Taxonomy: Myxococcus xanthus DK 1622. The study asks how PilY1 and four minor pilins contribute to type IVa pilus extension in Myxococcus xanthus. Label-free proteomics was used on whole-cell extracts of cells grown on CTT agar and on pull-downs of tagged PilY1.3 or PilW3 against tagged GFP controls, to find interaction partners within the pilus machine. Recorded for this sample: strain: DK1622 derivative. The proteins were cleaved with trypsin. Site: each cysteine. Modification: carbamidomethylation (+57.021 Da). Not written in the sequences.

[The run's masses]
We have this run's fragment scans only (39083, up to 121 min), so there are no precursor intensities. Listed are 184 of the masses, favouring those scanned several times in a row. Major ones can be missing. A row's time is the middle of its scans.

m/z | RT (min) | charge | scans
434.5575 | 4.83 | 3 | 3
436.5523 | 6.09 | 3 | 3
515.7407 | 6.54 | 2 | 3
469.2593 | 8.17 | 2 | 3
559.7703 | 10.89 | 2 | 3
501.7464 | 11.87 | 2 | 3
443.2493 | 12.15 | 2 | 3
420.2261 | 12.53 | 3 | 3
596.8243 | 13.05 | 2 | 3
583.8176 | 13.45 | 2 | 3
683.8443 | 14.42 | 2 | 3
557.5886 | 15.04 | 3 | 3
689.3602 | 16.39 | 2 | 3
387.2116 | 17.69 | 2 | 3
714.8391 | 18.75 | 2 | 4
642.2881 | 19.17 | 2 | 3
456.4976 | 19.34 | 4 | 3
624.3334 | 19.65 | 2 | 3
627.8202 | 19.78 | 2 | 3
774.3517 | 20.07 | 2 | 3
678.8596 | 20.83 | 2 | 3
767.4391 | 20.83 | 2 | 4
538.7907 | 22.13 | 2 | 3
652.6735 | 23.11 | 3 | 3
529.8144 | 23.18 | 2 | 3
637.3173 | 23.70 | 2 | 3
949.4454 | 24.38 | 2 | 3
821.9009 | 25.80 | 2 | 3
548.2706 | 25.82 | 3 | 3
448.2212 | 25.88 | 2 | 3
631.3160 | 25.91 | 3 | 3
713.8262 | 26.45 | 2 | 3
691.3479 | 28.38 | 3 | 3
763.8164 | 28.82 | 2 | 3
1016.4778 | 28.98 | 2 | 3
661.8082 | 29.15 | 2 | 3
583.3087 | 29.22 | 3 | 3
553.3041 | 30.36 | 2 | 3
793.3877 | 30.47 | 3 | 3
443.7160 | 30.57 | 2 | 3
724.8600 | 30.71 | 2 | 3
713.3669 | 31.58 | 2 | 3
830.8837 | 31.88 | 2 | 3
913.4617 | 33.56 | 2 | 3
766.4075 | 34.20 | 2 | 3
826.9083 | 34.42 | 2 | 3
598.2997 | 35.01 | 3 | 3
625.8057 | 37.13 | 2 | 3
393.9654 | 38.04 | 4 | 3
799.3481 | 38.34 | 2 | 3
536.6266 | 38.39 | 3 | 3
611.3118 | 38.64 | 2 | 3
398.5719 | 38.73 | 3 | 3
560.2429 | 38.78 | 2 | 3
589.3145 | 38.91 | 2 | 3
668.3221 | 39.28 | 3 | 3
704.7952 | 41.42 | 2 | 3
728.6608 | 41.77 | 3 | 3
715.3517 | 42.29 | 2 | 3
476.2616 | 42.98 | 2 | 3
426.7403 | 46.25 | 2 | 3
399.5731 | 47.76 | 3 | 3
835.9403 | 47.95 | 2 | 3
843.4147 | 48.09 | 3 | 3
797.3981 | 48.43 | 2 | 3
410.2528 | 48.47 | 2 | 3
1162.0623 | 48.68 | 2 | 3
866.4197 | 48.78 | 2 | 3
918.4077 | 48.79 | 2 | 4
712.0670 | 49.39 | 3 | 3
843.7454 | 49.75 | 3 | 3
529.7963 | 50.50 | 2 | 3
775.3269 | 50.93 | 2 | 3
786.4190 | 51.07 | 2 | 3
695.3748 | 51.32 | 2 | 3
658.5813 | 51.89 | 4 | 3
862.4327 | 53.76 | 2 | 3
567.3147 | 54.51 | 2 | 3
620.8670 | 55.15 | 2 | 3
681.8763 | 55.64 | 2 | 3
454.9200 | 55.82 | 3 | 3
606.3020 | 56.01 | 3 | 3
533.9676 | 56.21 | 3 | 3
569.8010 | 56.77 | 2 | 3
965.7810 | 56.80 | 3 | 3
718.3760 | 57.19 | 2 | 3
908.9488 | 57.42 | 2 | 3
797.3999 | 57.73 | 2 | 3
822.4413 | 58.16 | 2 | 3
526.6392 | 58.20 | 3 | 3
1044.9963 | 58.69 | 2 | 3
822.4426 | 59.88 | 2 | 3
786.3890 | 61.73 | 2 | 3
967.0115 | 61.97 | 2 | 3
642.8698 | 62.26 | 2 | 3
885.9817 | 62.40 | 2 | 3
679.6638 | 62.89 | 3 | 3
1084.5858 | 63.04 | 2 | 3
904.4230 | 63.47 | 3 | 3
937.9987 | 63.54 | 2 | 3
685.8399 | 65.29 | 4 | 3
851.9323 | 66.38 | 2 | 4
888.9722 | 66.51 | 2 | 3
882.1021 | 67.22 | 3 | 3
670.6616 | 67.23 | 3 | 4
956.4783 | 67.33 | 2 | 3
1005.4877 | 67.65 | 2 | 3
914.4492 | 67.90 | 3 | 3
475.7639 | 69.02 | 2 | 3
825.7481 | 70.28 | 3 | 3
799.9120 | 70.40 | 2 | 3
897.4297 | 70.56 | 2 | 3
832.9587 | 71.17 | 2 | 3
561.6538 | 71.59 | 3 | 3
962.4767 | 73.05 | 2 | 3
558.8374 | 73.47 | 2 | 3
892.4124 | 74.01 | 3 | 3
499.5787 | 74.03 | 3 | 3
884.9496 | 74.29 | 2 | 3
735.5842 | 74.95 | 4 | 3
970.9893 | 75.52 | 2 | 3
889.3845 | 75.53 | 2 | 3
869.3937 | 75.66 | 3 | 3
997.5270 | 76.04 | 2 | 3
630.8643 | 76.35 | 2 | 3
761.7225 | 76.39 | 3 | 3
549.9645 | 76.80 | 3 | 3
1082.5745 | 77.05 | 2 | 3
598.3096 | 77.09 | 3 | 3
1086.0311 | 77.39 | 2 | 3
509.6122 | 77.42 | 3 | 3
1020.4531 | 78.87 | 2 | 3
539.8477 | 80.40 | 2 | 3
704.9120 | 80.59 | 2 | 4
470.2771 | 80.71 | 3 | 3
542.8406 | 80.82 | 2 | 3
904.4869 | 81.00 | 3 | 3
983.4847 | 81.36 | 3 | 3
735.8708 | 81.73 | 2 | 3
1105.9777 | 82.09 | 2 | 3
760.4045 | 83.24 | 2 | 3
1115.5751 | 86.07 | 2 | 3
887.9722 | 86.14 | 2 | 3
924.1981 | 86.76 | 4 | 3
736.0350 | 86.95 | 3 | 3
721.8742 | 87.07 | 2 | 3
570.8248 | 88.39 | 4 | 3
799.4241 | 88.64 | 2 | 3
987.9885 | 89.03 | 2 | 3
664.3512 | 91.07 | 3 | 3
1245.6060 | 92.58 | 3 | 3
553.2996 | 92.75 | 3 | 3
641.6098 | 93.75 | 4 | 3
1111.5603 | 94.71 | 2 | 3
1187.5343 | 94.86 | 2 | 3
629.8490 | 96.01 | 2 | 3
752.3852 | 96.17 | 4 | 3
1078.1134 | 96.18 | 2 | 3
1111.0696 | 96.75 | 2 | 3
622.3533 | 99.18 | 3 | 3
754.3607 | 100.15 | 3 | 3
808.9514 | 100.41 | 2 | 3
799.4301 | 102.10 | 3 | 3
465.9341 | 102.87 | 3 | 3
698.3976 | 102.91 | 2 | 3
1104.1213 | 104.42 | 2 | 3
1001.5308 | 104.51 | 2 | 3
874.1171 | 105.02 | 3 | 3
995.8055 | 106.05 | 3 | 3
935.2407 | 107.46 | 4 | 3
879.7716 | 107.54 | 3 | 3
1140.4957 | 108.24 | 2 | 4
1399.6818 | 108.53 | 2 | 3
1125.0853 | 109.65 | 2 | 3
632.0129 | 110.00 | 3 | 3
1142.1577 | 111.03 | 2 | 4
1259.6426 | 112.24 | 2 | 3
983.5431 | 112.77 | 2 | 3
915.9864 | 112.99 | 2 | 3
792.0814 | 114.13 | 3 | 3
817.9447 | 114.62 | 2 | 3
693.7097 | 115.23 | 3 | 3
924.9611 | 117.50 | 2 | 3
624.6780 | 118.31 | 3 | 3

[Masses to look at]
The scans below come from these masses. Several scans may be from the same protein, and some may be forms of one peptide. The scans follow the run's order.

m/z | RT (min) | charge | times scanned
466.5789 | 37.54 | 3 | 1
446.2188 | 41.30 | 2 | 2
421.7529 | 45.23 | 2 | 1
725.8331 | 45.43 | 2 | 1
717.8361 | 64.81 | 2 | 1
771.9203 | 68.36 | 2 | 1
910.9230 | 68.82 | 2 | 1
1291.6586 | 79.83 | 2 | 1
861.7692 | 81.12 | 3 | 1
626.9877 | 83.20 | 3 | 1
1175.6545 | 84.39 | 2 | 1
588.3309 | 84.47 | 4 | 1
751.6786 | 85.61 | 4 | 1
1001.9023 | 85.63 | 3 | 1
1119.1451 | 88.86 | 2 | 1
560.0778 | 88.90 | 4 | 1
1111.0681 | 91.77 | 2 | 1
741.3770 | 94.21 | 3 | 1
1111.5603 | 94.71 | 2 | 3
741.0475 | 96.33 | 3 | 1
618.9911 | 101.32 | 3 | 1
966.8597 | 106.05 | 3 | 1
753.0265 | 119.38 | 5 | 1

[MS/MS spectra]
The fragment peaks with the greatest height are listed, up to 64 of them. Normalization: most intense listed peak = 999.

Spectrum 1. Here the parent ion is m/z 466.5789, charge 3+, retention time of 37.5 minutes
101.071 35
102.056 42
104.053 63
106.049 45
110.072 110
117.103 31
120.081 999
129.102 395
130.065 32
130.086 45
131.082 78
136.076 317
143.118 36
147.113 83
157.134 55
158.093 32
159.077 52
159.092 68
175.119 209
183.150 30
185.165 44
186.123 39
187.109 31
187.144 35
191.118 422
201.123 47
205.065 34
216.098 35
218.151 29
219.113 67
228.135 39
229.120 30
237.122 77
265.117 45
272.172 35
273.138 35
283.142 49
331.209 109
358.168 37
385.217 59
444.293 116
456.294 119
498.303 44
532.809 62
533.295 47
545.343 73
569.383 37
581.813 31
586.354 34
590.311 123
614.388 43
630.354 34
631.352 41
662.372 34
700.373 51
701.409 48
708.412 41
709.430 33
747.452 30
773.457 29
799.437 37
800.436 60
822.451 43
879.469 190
Top candidate: AFDGKGNYTLGVR
Probability correct: 99%
Source protein: Large ribosomal subunit protein uL5 (rplE, Q1D763)
Fragment annotation:
175.119  y1
331.209  y3
444.293  y4
545.343  y5
822.451  y7
879.469  y8
590.311  y11(2+)
219.113  b2
158.093  y1-NH3
191.118  a2
186.123  int(GK)
237.122  int(YT-CO)
265.117  int(YT)
120.081  imm. F
136.076  imm. Y

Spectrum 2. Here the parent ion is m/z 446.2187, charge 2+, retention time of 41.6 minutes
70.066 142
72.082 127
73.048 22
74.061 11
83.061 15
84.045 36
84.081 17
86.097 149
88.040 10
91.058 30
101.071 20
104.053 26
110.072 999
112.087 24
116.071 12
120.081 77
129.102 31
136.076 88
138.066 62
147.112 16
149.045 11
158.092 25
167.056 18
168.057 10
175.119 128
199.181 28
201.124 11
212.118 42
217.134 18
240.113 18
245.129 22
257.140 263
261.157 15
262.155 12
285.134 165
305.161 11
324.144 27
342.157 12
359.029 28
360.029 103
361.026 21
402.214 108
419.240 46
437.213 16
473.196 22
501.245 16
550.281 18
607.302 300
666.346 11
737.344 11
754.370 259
Top candidate: HFGMPFR
Probability correct: 99%
Source protein: Large ribosomal subunit protein uL5 (rplE, Q1D763)
Fragment annotation:
175.119  y1
419.240  y3
550.281  y4
607.302  y5
754.370  y6
285.134  b2
342.157  b3
473.196  b4
158.092  y1-NH3
305.161  y2-NH3
402.214  y3-NH3
737.344  y6-NH3
324.144  b3-H2O
257.140  a2
437.213  precursor-H2O(2+)
217.134  int(PF-CO)
245.129  int(PF)
70.066  imm. P
104.053  imm. M
110.072  imm. H
112.087  imm. R-NH3
120.081  imm. F

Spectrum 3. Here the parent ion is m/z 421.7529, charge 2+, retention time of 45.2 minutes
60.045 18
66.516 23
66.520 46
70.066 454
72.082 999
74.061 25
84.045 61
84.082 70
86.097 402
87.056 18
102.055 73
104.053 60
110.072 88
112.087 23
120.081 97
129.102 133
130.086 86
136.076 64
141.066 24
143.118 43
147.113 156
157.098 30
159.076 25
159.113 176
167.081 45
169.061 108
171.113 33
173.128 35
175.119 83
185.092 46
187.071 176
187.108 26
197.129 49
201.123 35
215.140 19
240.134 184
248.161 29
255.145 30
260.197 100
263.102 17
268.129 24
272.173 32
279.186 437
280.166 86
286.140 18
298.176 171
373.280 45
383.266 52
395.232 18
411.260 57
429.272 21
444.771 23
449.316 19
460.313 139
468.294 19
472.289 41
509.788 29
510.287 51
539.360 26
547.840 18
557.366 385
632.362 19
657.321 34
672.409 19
Top candidate: EGVPSLLK
Probability correct: 99%
Source protein: Large ribosomal subunit protein uL5 (rplE, Q1D763)
Fragment annotation:
147.113  y1
260.197  y2
373.280  y3
460.313  y4
557.366  y5
279.186  y5(2+)
187.071  b2
286.140  b3
129.102  y1-H2O
130.086  y1-NH3
539.360  y5-H2O
169.061  b2-H2O
268.129  b3-H2O
102.055  a1
159.076  a2
157.098  int(GV)
167.081  int(PS-H2O)
173.128  int(SL-CO)
185.092  int(PS)
197.129  int(VP)
201.123  int(SL)
280.166  int(PSL-H2O)
298.176  int(PSL)
411.260  int(PSLL)
60.045  imm. S
70.066  imm. P
72.082  imm. V
84.045  imm. E-H2O
84.082  imm. K-NH3
86.097  imm. L/I

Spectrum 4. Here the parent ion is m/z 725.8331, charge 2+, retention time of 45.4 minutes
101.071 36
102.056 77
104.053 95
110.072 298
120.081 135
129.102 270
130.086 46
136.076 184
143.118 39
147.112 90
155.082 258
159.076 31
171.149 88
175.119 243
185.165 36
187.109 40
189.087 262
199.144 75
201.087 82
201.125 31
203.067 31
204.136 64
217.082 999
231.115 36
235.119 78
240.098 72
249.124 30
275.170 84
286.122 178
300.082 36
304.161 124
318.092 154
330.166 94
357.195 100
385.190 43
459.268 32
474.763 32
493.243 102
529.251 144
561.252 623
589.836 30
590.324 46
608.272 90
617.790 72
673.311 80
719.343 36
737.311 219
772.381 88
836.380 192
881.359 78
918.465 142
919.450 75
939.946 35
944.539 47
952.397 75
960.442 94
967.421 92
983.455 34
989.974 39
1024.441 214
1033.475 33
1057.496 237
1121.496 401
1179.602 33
Top candidate: SELPGMVEDAM[+15.9949]AGK
Probability correct: 95%
Source protein: S-(hydroxymethyl)glutathione dehydrogenase (MXAN_7094, Q1CWL6)
Fragment annotation:
147.112  y1
204.136  y2
275.170  y3
493.243  y5
608.272  y6
737.311  y7
836.380  y8
967.421  y9
1024.441  y10
1121.496  y11
561.252  y11(2+)
617.790  y12(2+)
217.082  b2
330.166  b3
129.102  y1-H2O
130.086  y1-NH3
187.109  y2-NH3
772.381  y8-CH4SO
960.442  y10-CH4SO
1057.496  y11-CH4SO
529.251  y11-CH4SO(2+)
673.311  y13-H2O(2+)
189.087  a2
155.082  int(PG)
231.115  int(MV)
286.122  int(PGM)
385.190  int(PGMV)
102.056  imm. E
104.053  imm. M

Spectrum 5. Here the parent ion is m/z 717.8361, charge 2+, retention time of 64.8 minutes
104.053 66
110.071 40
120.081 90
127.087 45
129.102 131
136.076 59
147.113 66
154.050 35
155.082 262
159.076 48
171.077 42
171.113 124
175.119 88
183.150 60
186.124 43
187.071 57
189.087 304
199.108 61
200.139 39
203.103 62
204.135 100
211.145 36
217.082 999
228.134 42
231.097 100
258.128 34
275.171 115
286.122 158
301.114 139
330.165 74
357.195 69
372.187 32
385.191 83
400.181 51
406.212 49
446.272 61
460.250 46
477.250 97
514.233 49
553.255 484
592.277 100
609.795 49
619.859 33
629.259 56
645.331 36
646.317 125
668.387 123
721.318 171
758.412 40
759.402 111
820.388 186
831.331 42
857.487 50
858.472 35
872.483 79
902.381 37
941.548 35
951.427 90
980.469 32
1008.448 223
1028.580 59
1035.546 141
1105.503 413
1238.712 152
Compared with scan 4, the neutral mass is about 15.99 Da lighter. Recurring here: scan 4's b2, b3, y1, y2 and y3. Moved by the same mass: scan 4's y5 to 477.250, y6 to 592.277, y7 to 721.318, y8 to 820.388, y9 to 951.427.
Top candidate: SELPGMVEDAMAGK
Probability correct: 99%
Source protein: S-(hydroxymethyl)glutathione dehydrogenase (MXAN_7094, Q1CWL6)
Fragment annotation:
147.113  y1
204.135  y2
275.171  y3
406.212  y4
477.250  y5
592.277  y6
721.318  y7
820.388  y8
951.427  y9
1008.448  y10
1105.503  y11
553.255  y11(2+)
609.795  y12(2+)
217.082  b2
330.165  b3
129.102  y1-H2O
186.124  y2-H2O
189.087  a2
127.087  int(PG-CO)
155.082  int(PG)
159.076  int(DA-CO)
183.150  int(LP-CO)
187.071  int(DA)
211.145  int(LP)
286.122  int(PGM)
385.191  int(PGMV)
514.233  int(PGMVE)
629.259  int(PGMVED)
104.053  imm. M

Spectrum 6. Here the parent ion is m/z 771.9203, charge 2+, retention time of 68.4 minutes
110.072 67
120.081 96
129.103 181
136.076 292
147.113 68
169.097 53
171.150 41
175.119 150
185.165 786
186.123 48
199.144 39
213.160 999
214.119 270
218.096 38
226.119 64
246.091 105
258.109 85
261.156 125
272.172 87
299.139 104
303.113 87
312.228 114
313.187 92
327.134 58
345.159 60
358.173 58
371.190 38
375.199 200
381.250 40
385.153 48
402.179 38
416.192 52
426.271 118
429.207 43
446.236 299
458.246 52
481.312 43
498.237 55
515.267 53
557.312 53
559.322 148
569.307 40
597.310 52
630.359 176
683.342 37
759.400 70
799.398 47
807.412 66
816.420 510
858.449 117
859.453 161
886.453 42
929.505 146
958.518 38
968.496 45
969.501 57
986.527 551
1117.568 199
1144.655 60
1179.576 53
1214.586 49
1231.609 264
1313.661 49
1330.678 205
Top candidate: IVVNMGLGEALANNK
Probability correct: 99%
Source protein: Large ribosomal subunit protein uL5 (rplE, Q1D763)
Fragment annotation:
147.113  y1
261.156  y2
375.199  y3
446.236  y4
559.322  y5
630.359  y6
759.400  y7
816.420  y8
929.505  y9
986.527  y10
1117.568  y11
1231.609  y12
1330.678  y13
213.160  b2
312.228  b3
426.271  b4
557.312  b5
129.103  y1-H2O
358.173  y3-NH3
429.207  y4-NH3
799.398  y8-NH3
969.501  y10-NH3
1214.586  y12-NH3
1313.661  y13-NH3
597.310  b6-NH3
185.165  a2
171.150  int(VV-CO)
186.123  int(VN-CO)
199.144  int(VV)
214.119  int(VN)
218.096  int(NM-CO)
246.091  int(NM)
258.109  int(GEA)
303.113  int(NMG)
313.187  int(VVN)
345.159  int(VNM)
371.190  int(LGEA)
402.179  int(VNMG)

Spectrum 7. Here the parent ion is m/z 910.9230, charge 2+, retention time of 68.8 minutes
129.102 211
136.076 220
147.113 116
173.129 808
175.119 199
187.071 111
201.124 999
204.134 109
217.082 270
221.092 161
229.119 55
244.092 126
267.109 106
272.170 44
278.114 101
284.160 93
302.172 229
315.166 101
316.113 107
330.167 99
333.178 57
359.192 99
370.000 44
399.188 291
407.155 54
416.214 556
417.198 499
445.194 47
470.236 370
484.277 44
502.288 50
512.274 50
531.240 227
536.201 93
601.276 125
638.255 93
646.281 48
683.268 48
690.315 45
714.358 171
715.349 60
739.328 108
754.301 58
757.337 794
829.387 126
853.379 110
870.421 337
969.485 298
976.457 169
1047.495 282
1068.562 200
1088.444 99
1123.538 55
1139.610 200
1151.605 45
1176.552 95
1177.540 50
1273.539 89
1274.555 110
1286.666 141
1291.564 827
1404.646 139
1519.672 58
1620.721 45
Top candidate: SLTDIN[+0.9840]EAFDLMHEGK
Probability correct: 95%
Source protein: S-(hydroxymethyl)glutathione dehydrogenase (MXAN_7094, Q1CWL6)
Fragment annotation:
147.113  y1
204.134  y2
333.178  y3
470.236  y4
601.276  y5
714.358  y6
829.387  y7
976.457  y8
1047.495  y9
1291.564  y11
646.281  y11(2+)
1404.646  y12
1519.672  y13
1620.721  y14
201.124  b2
302.172  b3
417.198  b4
129.102  y1-H2O
315.166  y3-H2O
284.160  b3-H2O
399.188  b4-H2O
512.274  b5-H2O
173.129  a2
187.071  int(EG)
217.082  int(TD)
229.119  int(DI)
267.109  int(HE)
316.113  int(N[+0.9840]EA)
330.167  int(LTD)
445.194  int(TDIN[+0.9840])

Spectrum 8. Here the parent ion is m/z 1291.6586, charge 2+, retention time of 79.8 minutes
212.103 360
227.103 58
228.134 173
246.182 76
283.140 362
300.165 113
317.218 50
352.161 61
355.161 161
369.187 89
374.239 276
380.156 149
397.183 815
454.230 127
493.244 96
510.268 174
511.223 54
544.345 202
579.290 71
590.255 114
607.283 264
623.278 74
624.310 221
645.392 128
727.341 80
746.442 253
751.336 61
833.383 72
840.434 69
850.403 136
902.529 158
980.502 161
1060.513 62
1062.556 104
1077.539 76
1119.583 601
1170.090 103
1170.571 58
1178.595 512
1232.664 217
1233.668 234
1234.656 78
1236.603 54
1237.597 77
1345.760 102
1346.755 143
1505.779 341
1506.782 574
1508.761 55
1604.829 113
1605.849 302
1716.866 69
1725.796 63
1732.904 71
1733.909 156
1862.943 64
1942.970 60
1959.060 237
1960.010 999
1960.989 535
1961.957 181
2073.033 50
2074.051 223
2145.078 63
Top candidate: INPNANPEQVCLLGCGVTTGLGAVK
Probability correct: 99%
Source protein: S-(hydroxymethyl)glutathione dehydrogenase (MXAN_7094, Q1CWL6)
Fragment annotation:
246.182  y2
317.218  y3
374.239  y4
544.345  y6
645.392  y7
746.442  y8
902.529  y10
1062.556  y11
1119.583  y12
1232.664  y13
1345.760  y14
1505.779  y15
1604.829  y16
1732.904  y17
2073.033  y20
228.134  b2
510.268  b5
624.310  b6
850.403  b8
1077.539  b10
493.244  b5-NH3
607.283  b6-NH3
833.383  b8-NH3
1060.513  b10-NH3
283.140  int(PNA)
355.161  int(PEQ)
397.183  int(NPNA)
454.230  int(PEQV)
623.278  int(PNANPE)
727.341  int(PEQVCL)
1233.668  y13 M+1
1346.755  y14 M+1
1506.782  y15 M+1

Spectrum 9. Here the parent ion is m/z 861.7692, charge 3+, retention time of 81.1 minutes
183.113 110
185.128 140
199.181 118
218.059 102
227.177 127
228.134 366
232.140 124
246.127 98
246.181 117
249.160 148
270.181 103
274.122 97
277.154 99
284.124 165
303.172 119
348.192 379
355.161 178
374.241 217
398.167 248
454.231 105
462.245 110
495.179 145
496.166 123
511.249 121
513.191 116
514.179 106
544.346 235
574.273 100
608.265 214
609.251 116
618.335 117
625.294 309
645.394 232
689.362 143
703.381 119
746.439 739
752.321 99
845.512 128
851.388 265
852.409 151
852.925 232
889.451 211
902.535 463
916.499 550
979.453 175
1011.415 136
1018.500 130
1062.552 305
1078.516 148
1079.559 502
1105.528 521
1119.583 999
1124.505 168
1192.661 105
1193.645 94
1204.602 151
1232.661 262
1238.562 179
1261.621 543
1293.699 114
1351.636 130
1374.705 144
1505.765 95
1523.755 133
Relative to scan 8, the neutral mass is about 0.98 Da heavier. The peaks in common include that scan's y6, y7, y8, y10, y11, y12, y13 and y15. Shifted by that mass: scan 8's b5 to 511.249, b6 to 625.294, b8 to 851.388, b10 to 1078.516.
Top candidate: INPN[+0.9840]ANPEQVCLLGCGVTTGLGAVK
Probability correct: 90%
Source protein: S-(hydroxymethyl)glutathione dehydrogenase (MXAN_7094, Q1CWL6)
Fragment annotation:
246.181  y2
374.241  y4
544.346  y6
645.394  y7
746.439  y8
845.512  y9
902.535  y10
1062.552  y11
1119.583  y12
1232.661  y13
1505.765  y15
228.134  b2
511.249  b5
625.294  b6
851.388  b8
979.453  b9
1078.516  b10
1238.562  b11
1351.636  b12
608.265  b6-NH3
199.181  int(LL-CO)
218.059  int(GC)
227.177  int(LL)
246.127  int(CL-CO)
274.122  int(CL)
284.124  int(PN[+0.9840]A)
355.161  int(PEQ)
398.167  int(NPN[+0.9840]A)
454.231  int(PEQV)

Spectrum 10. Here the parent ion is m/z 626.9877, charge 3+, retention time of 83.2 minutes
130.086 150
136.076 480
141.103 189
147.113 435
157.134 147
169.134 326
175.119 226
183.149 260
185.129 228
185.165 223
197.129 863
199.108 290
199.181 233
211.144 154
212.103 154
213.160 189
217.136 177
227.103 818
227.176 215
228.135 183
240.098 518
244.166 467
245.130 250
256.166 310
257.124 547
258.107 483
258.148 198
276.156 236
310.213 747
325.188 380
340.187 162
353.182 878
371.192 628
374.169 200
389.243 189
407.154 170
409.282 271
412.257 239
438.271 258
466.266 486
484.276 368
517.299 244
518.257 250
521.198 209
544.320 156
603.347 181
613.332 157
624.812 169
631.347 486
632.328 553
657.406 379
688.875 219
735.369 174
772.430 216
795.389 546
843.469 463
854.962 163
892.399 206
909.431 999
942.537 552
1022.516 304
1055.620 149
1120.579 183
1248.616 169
Top candidate: EQIIFPEINYDQIEK
Probability correct: 99%
Source protein: Large ribosomal subunit protein uL5 (rplE, Q1D763)
Fragment annotation:
147.113  y1
276.156  y2
389.243  y3
517.299  y4
632.328  y5
795.389  y6
909.431  y7
1022.516  y8
1248.616  y10
624.812  y10(2+)
258.107  b2
371.192  b3
484.276  b4
631.347  b5
130.086  y1-NH3
258.148  y2-H2O
892.399  y7-NH3
240.098  b2-H2O
353.182  b3-H2O
466.266  b4-H2O
613.332  b5-H2O
603.347  a5
199.108  int(PE-CO)
199.181  int(II-CO)
217.136  int(FP-CO)
227.103  int(PE)
227.176  int(II)
228.135  int(IN)
245.130  int(FP)
340.187  int(PEI)
374.169  int(FPE)
407.154  int(YDQ)
521.198  int(NYDQ)
136.076  imm. Y

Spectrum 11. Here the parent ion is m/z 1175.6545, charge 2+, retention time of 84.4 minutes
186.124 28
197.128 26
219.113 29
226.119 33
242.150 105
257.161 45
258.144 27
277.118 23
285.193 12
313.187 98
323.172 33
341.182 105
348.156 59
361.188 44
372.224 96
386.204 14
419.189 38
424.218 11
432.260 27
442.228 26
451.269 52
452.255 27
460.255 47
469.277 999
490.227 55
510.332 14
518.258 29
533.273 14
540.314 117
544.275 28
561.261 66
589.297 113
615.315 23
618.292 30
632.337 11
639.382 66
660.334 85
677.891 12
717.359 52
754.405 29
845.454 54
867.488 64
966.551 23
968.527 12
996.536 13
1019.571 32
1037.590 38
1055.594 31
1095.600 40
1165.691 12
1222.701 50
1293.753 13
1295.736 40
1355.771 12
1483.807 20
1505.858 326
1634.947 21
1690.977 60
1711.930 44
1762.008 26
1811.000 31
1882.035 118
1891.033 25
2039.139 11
Top candidate: AAVAFEAGKPLSIVELDVAPPQK
Probability correct: 99%
Source protein: S-(hydroxymethyl)glutathione dehydrogenase (MXAN_7094, Q1CWL6)
Fragment annotation:
372.224  y3
469.277  y4
540.314  y5
639.382  y6
754.405  y7
867.488  y8
996.536  y9
1095.600  y10
1505.858  y14
1690.977  y16
1762.008  y17
1019.571  y19(2+)
242.150  b3
313.187  b4
460.255  b5
589.297  b6
660.334  b7
717.359  b8
845.454  b9
1055.594  b11
677.891  b14(2+)
1483.807  b15
1711.930  b17
1811.000  b18
1882.035  b19
257.161  y2-H2O
258.144  y2-NH3
451.269  y4-H2O
452.255  y4-NH3
285.193  a4
432.260  a5
632.337  a7
186.124  int(GK)
219.113  int(AF)
226.119  int(PQ)
277.118  int(FE)
323.172  int(PPQ)
348.156  int(AFE)
386.204  int(EAGK)
419.189  int(AFEA)
510.332  int(PLSIV)

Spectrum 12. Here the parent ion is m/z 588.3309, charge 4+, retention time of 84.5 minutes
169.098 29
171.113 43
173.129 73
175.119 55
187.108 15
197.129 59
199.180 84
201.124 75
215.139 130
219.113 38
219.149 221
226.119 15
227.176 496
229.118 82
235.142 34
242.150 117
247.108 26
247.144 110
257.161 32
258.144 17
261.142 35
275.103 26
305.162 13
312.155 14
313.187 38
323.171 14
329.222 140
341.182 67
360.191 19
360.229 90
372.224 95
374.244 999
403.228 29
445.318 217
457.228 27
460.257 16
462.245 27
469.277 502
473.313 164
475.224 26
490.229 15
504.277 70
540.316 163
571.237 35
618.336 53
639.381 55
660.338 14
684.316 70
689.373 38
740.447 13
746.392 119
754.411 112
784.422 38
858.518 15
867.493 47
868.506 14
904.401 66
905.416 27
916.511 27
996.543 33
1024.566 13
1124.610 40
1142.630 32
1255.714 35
Same neutral mass as scan 11, in a different charge state and at about the same time. Shared peaks include that scan's b7, y3, y4, y5, y6, y7, y8 and y9.
Top candidate: AAVAFEAGKPLSIVELDVAPPQK
Probability correct: 99%
Source protein: S-(hydroxymethyl)glutathione dehydrogenase (MXAN_7094, Q1CWL6)
Fragment annotation:
372.224  y3
469.277  y4
235.142  y4(2+)
540.316  y5
639.381  y6
754.411  y7
867.493  y8
996.543  y9
242.150  b3
313.187  b4
460.257  b5
660.338  b7
1142.630  b12
1255.714  b13
257.161  y2-H2O
258.144  y2-NH3
1124.610  b12-H2O
323.171  int(PPQ)
457.228  int(VELD)

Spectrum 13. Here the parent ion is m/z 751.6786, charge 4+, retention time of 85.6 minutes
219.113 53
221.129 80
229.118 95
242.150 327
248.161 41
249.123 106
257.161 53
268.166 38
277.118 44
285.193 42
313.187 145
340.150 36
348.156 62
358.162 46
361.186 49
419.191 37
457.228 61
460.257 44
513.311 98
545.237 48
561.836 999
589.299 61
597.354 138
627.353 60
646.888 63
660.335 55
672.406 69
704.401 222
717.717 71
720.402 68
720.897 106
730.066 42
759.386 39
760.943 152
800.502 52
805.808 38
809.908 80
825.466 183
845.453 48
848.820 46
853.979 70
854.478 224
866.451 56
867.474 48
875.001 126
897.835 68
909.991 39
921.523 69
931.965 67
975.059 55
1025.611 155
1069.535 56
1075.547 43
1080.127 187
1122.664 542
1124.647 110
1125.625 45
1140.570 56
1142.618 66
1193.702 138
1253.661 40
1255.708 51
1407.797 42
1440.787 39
Relative to scan 12, this peptide measures about 653.39 Da heavier. Shared peaks include scan 12's b3, b4, b5, b7, b12 and b13. Moved by the same mass, divided by the ion's charge: scan 12's y3 to 1025.611 (y9 here), y4 to 1122.664 (y10 here), y4(2+) to 561.836 (y10(2+) here), y5 to 1193.702 (y11 here), y7 to 1407.797 (y13 here).
Top candidate: AAVAFEAGKPLSIVELDVAPPQKGEVLVR
Probability correct: 99%
Source protein: S-(hydroxymethyl)glutathione dehydrogenase (MXAN_7094, Q1CWL6)
Fragment annotation:
672.406  y6
800.502  y7
1025.611  y9
513.311  y9(2+)
1122.664  y10
561.836  y10(2+)
1193.702  y11
597.354  y11(2+)
646.888  y12(2+)
1407.797  y13
704.401  y13(2+)
760.943  y14(2+)
825.466  y15(2+)
875.001  y16(2+)
975.059  y18(2+)
1080.127  y20(2+)
805.808  y23(3+)
848.820  y24(3+)
897.835  y25(3+)
921.523  y26(3+)
242.150  b3
313.187  b4
460.257  b5
589.299  b6
660.335  b7
845.453  b9
1142.618  b12
1255.708  b13
257.161  y2-NH3
285.193  a4
219.113  int(AF)
229.118  int(VE)
249.123  int(FE-CO)
268.166  int(VAP)
277.118  int(FE)
340.150  int(ELD-H2O)
348.156  int(AFE)
358.162  int(ELD)
419.191  int(AFEA)
457.228  int(VELD)

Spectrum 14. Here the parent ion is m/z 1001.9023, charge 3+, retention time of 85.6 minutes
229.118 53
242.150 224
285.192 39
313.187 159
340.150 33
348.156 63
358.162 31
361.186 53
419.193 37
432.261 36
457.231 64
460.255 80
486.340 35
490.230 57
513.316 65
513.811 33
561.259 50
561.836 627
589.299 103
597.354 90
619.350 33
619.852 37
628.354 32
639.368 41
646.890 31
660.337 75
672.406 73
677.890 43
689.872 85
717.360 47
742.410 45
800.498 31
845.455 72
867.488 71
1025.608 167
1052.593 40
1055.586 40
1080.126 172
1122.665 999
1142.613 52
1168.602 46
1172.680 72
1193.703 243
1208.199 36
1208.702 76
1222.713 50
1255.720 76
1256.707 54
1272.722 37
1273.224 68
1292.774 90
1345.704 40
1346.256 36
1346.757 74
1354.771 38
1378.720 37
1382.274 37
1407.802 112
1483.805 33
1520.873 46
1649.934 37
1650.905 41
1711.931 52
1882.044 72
Same neutral mass as scan 13, at another charge and at about the same time. Recurring here: that scan's y9(2+), y10, y10(2+), y11, y11(2+), y12(2+), y13 and y20(2+).
Top candidate: AAVAFEAGKPLSIVELDVAPPQKGEVLVR
Probability correct: 99%
Source protein: S-(hydroxymethyl)glutathione dehydrogenase (MXAN_7094, Q1CWL6)
Fragment annotation:
486.340  y4
672.406  y6
800.498  y7
1025.608  y9
513.316  y9(2+)
1122.665  y10
561.836  y10(2+)
1193.703  y11
597.354  y11(2+)
1292.774  y12
646.890  y12(2+)
1407.802  y13
1520.873  y14
1649.934  y15
1080.126  y20(2+)
1172.680  y22(2+)
1208.199  y23(2+)
1272.722  y24(2+)
1346.256  y25(2+)
242.150  b3
313.187  b4
460.255  b5
589.299  b6
660.337  b7
717.360  b8
845.455  b9
1055.586  b11
1142.613  b12
1255.720  b13
628.354  b13(2+)
1354.771  b14
677.890  b14(2+)
1483.805  b15
742.410  b15(2+)
1711.931  b17
1882.044  b19
619.350  b13-H2O(2+)
619.852  b13-NH3(2+)
285.192  a4
432.261  a5
229.118  int(VE)
340.150  int(ELD-H2O)
348.156  int(AFE)
358.162  int(ELD)
419.193  int(AFEA)
457.231  int(VELD)
639.368  int(PLSIVE)
1208.702  y23(2+) M+1
1273.224  y24(2+) M+1
1346.757  y25(2+) M+1

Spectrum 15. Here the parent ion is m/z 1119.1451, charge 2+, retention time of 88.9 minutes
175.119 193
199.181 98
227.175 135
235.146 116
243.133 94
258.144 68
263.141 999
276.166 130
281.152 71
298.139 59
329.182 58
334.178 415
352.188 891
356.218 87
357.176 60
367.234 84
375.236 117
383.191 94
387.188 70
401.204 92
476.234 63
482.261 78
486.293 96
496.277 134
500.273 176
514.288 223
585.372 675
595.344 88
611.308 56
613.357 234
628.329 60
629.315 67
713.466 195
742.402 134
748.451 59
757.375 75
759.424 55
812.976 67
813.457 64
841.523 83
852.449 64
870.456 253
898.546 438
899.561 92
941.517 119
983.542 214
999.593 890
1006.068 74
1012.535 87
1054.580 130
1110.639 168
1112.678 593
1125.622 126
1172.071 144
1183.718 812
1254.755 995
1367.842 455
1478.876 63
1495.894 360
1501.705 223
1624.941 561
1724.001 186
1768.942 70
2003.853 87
Top candidate: ILESAVEQLAAITGQKPIVTR
Probability correct: 99%
Source protein: Large ribosomal subunit protein uL5 (rplE, Q1D763)
Fragment annotation:
175.119  y1
276.166  y2
375.236  y3
585.372  y5
713.466  y6
841.523  y7
898.546  y8
999.593  y9
1112.678  y10
1183.718  y11
1254.755  y12
1367.842  y13
1495.894  y14
748.451  y14(2+)
1624.941  y15
812.976  y15(2+)
1724.001  y16
1006.068  y19(2+)
227.175  b2
356.218  b3
514.288  b5
613.357  b6
742.402  b7
870.456  b8
983.542  b9
1054.580  b10
1125.622  b11
1478.876  y14-NH3
496.277  b5-H2O
595.344  b6-H2O
852.449  b8-H2O
199.181  a2
486.293  a5
1110.639  precursor-NH3(2+)
243.133  int(LE)
258.144  int(SAV)
357.176  int(VEQ)
387.188  int(ESAV)
401.204  int(LESA)

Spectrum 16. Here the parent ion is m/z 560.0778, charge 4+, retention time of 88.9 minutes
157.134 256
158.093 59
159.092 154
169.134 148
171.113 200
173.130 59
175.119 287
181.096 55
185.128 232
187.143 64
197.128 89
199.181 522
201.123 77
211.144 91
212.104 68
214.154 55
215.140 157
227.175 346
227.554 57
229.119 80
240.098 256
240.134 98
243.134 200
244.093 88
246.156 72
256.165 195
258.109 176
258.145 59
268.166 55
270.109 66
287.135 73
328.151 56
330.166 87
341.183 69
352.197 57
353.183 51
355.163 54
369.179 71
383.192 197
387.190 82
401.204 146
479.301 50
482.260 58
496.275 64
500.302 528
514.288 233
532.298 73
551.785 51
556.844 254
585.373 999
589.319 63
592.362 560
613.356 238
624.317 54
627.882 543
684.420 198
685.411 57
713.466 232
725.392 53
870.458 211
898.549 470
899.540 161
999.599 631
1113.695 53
Same neutral mass as scan 15, in a different charge state and at about the same time. Recurring here: that scan's b5, b6, b8, y1, y5, y6, y8 and y9.
Top candidate: ILESAVEQLAAITGQKPIVTR
Probability correct: 99%
Source protein: Large ribosomal subunit protein uL5 (rplE, Q1D763)
Fragment annotation:
175.119  y1
585.373  y5
713.466  y6
898.549  y8
999.599  y9
500.302  y9(2+)
556.844  y10(2+)
592.362  y11(2+)
627.882  y12(2+)
684.420  y13(2+)
227.175  b2
514.288  b5
613.356  b6
870.458  b8
158.093  y1-NH3
496.275  b5-H2O
199.181  a2
157.134  int(LA-CO)
171.113  int(AV)
173.130  int(VT-CO)
185.128  int(LA)
187.143  int(IT-CO)
197.128  int(IT-H2O)
201.123  int(VT)
211.144  int(PI)
215.140  int(IT)
229.119  int(VE)
240.098  int(EQ-H2O)
240.134  int(SAV-H2O)
243.134  int(LE)
256.165  int(LAA)
258.109  int(EQ)
258.145  int(SAV)
287.135  int(TGQ)
330.166  int(LES)
387.190  int(ESAV)
401.204  int(LESA)

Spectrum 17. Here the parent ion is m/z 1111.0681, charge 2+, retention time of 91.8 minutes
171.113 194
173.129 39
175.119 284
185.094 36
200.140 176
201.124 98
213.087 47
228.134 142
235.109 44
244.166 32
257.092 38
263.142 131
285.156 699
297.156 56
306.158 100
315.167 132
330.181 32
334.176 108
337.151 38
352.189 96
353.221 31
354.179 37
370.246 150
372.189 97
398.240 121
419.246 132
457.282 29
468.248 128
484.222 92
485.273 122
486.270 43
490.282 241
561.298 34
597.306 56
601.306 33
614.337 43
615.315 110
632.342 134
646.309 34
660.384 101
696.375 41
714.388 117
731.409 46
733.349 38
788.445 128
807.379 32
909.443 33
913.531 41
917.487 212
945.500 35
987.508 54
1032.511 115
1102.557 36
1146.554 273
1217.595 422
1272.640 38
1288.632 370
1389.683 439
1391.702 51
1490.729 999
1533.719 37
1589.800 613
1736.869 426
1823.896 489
Top candidate: GLNISFVTTAANDEQGLALMR
Probability correct: 99%
Source protein: Large ribosomal subunit protein uL5 (rplE, Q1D763)
Fragment annotation:
175.119  y1
306.158  y2
419.246  y3
490.282  y4
660.384  y6
788.445  y7
917.487  y8
1032.511  y9
1146.554  y10
1217.595  y11
1288.632  y12
1389.683  y13
1490.729  y14
1589.800  y15
1736.869  y16
1823.896  y17
171.113  b2
285.156  b3
398.240  b4
485.273  b5
632.342  b6
731.409  b7
468.248  b5-NH3
614.337  b6-H2O
615.315  b6-NH3
714.388  b7-NH3
987.508  b10-NH3
370.246  a4
1102.557  precursor-NH3(2+)
173.129  int(IS-CO)
200.140  int(LN-CO)
201.124  int(IS)
228.134  int(LN)
235.109  int(SF)
297.156  int(NIS-H2O)
315.167  int(NIS)
334.176  int(SFV)

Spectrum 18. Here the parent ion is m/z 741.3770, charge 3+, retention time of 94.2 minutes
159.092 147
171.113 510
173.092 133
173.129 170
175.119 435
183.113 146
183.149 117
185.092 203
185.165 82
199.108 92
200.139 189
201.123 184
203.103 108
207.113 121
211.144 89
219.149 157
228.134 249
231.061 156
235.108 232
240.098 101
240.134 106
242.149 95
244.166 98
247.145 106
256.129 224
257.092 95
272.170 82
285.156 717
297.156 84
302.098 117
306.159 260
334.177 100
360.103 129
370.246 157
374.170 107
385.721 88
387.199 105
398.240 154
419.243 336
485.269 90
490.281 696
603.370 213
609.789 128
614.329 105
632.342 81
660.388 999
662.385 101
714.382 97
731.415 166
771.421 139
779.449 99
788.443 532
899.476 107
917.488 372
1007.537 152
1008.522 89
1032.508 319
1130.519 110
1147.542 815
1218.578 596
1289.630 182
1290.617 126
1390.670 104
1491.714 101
Relative to scan 17, the neutral mass is about 0.99 Da heavier. Shared peaks include that scan's y1, y2, y3, y4, y6, y7, y8 and y9. Shifted by that mass: scan 17's y10 to 1147.542, y11 to 1218.578, y12 to 1289.630, y13 to 1390.670, y14 to 1491.714.
Top candidate: GLNISFVTTAAN[+0.9840]DEQGLALMR
Probability correct: 99%
Source protein: Large ribosomal subunit protein uL5 (rplE, Q1D763)
Fragment annotation:
175.119  y1
306.159  y2
419.243  y3
490.281  y4
603.370  y5
660.388  y6
788.443  y7
917.488  y8
1032.508  y9
1147.542  y10
1218.578  y11
609.789  y11(2+)
1289.630  y12
1390.670  y13
1491.714  y14
171.113  b2
285.156  b3
398.240  b4
485.269  b5
632.342  b6
731.415  b7
771.421  y7-NH3
899.476  y8-H2O
1130.519  y10-NH3
614.329  b6-H2O
714.382  b7-NH3
370.246  a4
173.092  int(TA)
173.129  int(IS-CO)
183.113  int(IS-H2O)
185.092  int(TT-H2O)
200.139  int(LN-CO)
201.123  int(IS)
203.103  int(TT)
207.113  int(SF-CO)
219.149  int(FV-CO)
228.134  int(LN)
231.061  int(N[+0.9840]D)
235.108  int(SF)
242.149  int(GLA)
247.145  int(FV)
302.098  int(AN[+0.9840]D)
334.177  int(SFV)
360.103  int(N[+0.9840]DE)

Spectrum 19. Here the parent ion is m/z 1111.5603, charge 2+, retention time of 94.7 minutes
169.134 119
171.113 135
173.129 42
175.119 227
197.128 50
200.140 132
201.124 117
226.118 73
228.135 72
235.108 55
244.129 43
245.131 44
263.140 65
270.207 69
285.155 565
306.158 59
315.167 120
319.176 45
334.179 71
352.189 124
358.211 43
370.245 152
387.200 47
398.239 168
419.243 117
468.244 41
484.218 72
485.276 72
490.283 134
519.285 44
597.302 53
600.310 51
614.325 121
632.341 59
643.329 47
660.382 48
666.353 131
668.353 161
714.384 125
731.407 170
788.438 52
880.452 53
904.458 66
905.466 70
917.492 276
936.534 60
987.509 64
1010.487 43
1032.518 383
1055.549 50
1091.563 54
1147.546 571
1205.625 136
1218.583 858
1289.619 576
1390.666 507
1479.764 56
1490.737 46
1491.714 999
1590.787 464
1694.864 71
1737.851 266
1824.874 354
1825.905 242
Same neutral mass as scan 18, at another charge. Shared peaks include scan 18's y7, y8, y9, y10, y11, y12, y13 and y14.
Top candidate: GLNISFVTTAAN[+0.9840]DEQGLALMR
Probability correct: 99%
Source protein: Large ribosomal subunit protein uL5 (rplE, Q1D763)
Fragment annotation:
175.119  y1
306.158  y2
419.243  y3
490.283  y4
660.382  y6
788.438  y7
917.492  y8
1032.518  y9
1147.546  y10
1218.583  y11
1289.619  y12
1390.666  y13
1491.714  y14
1590.787  y15
1737.851  y16
1824.874  y17
171.113  b2
285.155  b3
398.239  b4
485.276  b5
632.341  b6
731.407  b7
468.244  b5-NH3
614.325  b6-H2O
714.384  b7-NH3
987.509  b10-NH3
370.245  a4
173.129  int(IS-CO)
200.140  int(LN-CO)
201.124  int(IS)
226.118  int(TAA-H2O)
228.135  int(LN)
235.108  int(SF)
244.129  int(TAA)
245.131  int(LM)
315.167  int(NIS)
334.179  int(SFV)

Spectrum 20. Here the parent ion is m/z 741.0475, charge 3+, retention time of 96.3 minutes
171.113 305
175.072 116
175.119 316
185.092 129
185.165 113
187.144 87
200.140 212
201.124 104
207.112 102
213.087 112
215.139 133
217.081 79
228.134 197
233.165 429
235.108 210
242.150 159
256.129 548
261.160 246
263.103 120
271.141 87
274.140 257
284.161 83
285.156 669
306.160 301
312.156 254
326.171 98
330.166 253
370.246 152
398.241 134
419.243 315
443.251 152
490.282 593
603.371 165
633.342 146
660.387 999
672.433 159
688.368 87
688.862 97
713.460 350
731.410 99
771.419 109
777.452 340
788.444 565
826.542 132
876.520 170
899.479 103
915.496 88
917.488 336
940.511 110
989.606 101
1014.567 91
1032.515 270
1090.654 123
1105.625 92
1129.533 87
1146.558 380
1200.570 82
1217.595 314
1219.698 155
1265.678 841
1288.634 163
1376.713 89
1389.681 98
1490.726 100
Same neutral mass as scan 17, at another charge, but 5 min later. Recurring here: that scan's y7, y8, y9, y10, y11, y12, y13 and y14.
Top candidate: GLNISFVTTAANDEQGLALMR
Probability correct: 99%
Source protein: Large ribosomal subunit protein uL5 (rplE, Q1D763)
Fragment annotation:
175.119  y1
306.160  y2
419.243  y3
490.282  y4
603.371  y5
660.387  y6
788.444  y7
917.488  y8
1032.515  y9
1146.558  y10
1217.595  y11
1288.634  y12
1389.681  y13
1490.726  y14
171.113  b2
285.156  b3
398.241  b4
731.410  b7
771.419  y7-NH3
899.479  y8-H2O
1129.533  y10-NH3
1200.570  y11-NH3
915.496  b9-H2O
370.246  a4
200.140  int(LN-CO)
201.124  int(IS)
207.112  int(SF-CO)
228.134  int(LN)
235.108  int(SF)
242.150  int(GLA)
256.129  int(TTA-H2O)
274.140  int(TTA)

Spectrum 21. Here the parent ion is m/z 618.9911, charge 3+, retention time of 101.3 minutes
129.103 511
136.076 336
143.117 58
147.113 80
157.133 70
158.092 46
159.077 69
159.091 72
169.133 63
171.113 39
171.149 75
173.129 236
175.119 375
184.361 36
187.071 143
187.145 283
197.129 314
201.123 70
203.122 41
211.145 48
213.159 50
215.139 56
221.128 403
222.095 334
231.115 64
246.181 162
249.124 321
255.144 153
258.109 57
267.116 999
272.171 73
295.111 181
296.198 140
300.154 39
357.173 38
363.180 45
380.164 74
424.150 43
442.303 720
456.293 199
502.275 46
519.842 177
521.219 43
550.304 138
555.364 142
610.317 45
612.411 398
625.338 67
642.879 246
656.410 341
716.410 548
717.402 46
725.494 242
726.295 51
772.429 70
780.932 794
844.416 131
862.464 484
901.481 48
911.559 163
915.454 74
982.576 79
Top candidate: MYEFMDRLITVALPR
Probability correct: 99%
Source protein: Large ribosomal subunit protein uL5 (rplE, Q1D763)
Fragment annotation:
175.119  y1
272.171  y2
456.293  y4
555.364  y5
656.410  y6
519.842  y9(2+)
642.879  y11(2+)
716.410  y12(2+)
780.932  y13(2+)
862.464  y14(2+)
295.111  b2
424.150  b3
158.092  y1-NH3
255.144  y2-NH3
267.116  a2
143.117  int(VA-CO)
171.113  int(VA)
173.129  int(TV-CO)
187.145  int(IT-CO)
197.129  int(IT-H2O)
201.123  int(TV)
211.145  int(LP)
215.139  int(IT)
136.076  imm. Y

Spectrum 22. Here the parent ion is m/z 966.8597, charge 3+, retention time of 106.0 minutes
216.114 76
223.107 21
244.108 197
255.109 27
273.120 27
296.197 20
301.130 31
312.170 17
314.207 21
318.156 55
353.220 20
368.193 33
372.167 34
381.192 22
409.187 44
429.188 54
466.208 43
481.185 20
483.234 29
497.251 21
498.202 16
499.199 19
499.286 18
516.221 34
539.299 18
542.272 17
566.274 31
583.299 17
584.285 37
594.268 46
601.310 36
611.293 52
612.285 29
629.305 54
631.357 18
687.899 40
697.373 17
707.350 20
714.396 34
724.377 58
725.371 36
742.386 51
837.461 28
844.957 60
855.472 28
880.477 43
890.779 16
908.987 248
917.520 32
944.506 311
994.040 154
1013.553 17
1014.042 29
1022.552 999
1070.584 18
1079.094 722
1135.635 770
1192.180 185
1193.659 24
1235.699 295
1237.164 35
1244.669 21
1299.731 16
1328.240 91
Top candidate: GWGQSIIIGVAGAGQEISTRPFQLVTGR
Probability correct: 99%
Source protein: S-(hydroxymethyl)glutathione dehydrogenase (MXAN_7094, Q1CWL6)
Fragment annotation:
917.520  y8
631.357  y11(2+)
687.899  y12(2+)
844.957  y15(2+)
880.477  y16(2+)
908.987  y17(2+)
944.506  y18(2+)
994.040  y19(2+)
1022.552  y20(2+)
1079.094  y21(2+)
1135.635  y22(2+)
1192.180  y23(2+)
1235.699  y24(2+)
1299.731  y25(2+)
1328.240  y26(2+)
244.108  b2
301.130  b3
429.188  b4
516.221  b5
629.305  b6
742.386  b7
855.472  b8
1244.669  y11-NH3
1013.553  y20-H2O(2+)
1014.042  y20-NH3(2+)
1070.584  y21-NH3(2+)
499.199  b5-NH3
611.293  b6-H2O
724.377  b7-H2O
837.461  b8-H2O
216.114  a2
601.310  a6
714.396  a7
255.109  int(GQS-H2O)
273.120  int(GQS)
296.197  int(SII-H2O)
314.207  int(SII)
372.167  int(WGQ)

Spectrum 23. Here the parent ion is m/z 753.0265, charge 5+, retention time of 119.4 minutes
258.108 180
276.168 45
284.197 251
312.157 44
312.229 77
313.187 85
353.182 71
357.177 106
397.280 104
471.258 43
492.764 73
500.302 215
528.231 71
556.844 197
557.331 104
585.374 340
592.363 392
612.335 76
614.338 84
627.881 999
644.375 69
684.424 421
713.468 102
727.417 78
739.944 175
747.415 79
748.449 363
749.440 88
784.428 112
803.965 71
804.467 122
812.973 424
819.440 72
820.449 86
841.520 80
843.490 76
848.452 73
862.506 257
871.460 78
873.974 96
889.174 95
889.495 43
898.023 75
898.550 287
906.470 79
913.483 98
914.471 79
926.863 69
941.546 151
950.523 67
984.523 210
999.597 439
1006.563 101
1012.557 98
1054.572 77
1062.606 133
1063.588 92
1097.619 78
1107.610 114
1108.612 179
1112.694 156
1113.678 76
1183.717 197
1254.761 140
Against scan 16, this peptide measures about 1523.81 Da heavier. Shared peaks include that scan's y6, y8, y9, y9(2+), y10(2+), y11(2+), y12(2+) and y13(2+).
Top candidate: IVVNMGLGEALANNKILESAVEQLAAITGQKPIVTR
Probability correct: 99%
Source protein: Large ribosomal subunit protein uL5 (rplE, Q1D763)
Fragment annotation:
276.168  y2
585.374  y5
713.468  y6
841.520  y7
898.550  y8
999.597  y9
500.302  y9(2+)
556.844  y10(2+)
1183.717  y11
592.363  y11(2+)
1254.761  y12
627.881  y12(2+)
684.424  y13(2+)
748.449  y14(2+)
812.973  y15(2+)
862.506  y16(2+)
898.023  y17(2+)
941.546  y18(2+)
1062.606  y20(2+)
312.229  b3
614.338  b6
727.417  b7
913.483  b9
984.523  b10
739.944  y14-NH3(2+)
803.965  y15-H2O(2+)
804.467  y15-NH3(2+)
258.108  int(EQ)
313.187  int(VVN)
357.177  int(VEQ)

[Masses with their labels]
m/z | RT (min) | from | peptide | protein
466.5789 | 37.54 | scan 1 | AFDGKGNYTLGVR | rplE
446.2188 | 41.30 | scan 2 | HFGMPFR | rplE
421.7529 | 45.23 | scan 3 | EGVPSLLK | rplE
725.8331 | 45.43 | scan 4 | SELPGMVEDAM[+15.9949]AGK | S-(hydroxymethyl)glutathione dehydrogenase (Q1CWL6)
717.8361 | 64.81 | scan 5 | SELPGMVEDAMAGK | S-(hydroxymethyl)glutathione dehydrogenase (Q1CWL6)
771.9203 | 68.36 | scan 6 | IVVNMGLGEALANNK | rplE
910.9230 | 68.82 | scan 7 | SLTDIN[+0.9840]EAFDLMHEGK | S-(hydroxymethyl)glutathione dehydrogenase (Q1CWL6)
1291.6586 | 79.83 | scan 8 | INPNANPEQVCLLGCGVTTGLGAVK | S-(hydroxymethyl)glutathione dehydrogenase (Q1CWL6)
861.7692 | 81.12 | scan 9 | INPN[+0.9840]ANPEQVCLLGCGVTTGLGAVK | S-(hydroxymethyl)glutathione dehydrogenase (Q1CWL6)
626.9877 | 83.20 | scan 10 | EQIIFPEINYDQIEK | rplE
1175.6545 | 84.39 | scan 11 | AAVAFEAGKPLSIVELDVAPPQK | S-(hydroxymethyl)glutathione dehydrogenase (Q1CWL6)
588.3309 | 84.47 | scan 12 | AAVAFEAGKPLSIVELDVAPPQK | S-(hydroxymethyl)glutathione dehydrogenase (Q1CWL6)
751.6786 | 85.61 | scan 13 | AAVAFEAGKPLSIVELDVAPPQKGEVLVR | S-(hydroxymethyl)glutathione dehydrogenase (Q1CWL6)
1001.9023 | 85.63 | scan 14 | AAVAFEAGKPLSIVELDVAPPQKGEVLVR | S-(hydroxymethyl)glutathione dehydrogenase (Q1CWL6)
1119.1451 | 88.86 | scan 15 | ILESAVEQLAAITGQKPIVTR | rplE
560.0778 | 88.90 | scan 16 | ILESAVEQLAAITGQKPIVTR | rplE
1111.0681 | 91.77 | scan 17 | GLNISFVTTAANDEQGLALMR | rplE
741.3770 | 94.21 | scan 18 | GLNISFVTTAAN[+0.9840]DEQGLALMR | rplE
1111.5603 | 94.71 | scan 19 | GLNISFVTTAAN[+0.9840]DEQGLALMR | rplE
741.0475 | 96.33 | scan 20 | GLNISFVTTAANDEQGLALMR | rplE
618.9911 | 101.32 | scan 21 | MYEFMDRLITVALPR | rplE
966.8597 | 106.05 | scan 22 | GWGQSIIIGVAGAGQEISTRPFQLVTGR | S-(hydroxymethyl)glutathione dehydrogenase (Q1CWL6)
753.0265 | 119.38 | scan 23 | IVVNMGLGEALANNKILESAVEQLAAITGQKPIVTR | rplE

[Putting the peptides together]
- Scans 1, 2, 3, 6, 10, 15, 16, 17, 18, 19, 20, 21 and 23: 9 peptides of Large ribosomal subunit protein uL5 (rplE, Q1D763). These scans cover residues 6-13, 29-64, 91-105, 116-143 and 146-173 of its 174 residues.
- Scans 4, 5, 7, 8, 9, 11, 12, 13, 14 and 22: 6 peptides of S-(hydroxymethyl)glutathione dehydrogenase (MXAN_7094, Q1CWL6). These scans cover residues 5-33, 155-179, 280-307, 321-334 and 346-361 of its 369 residues.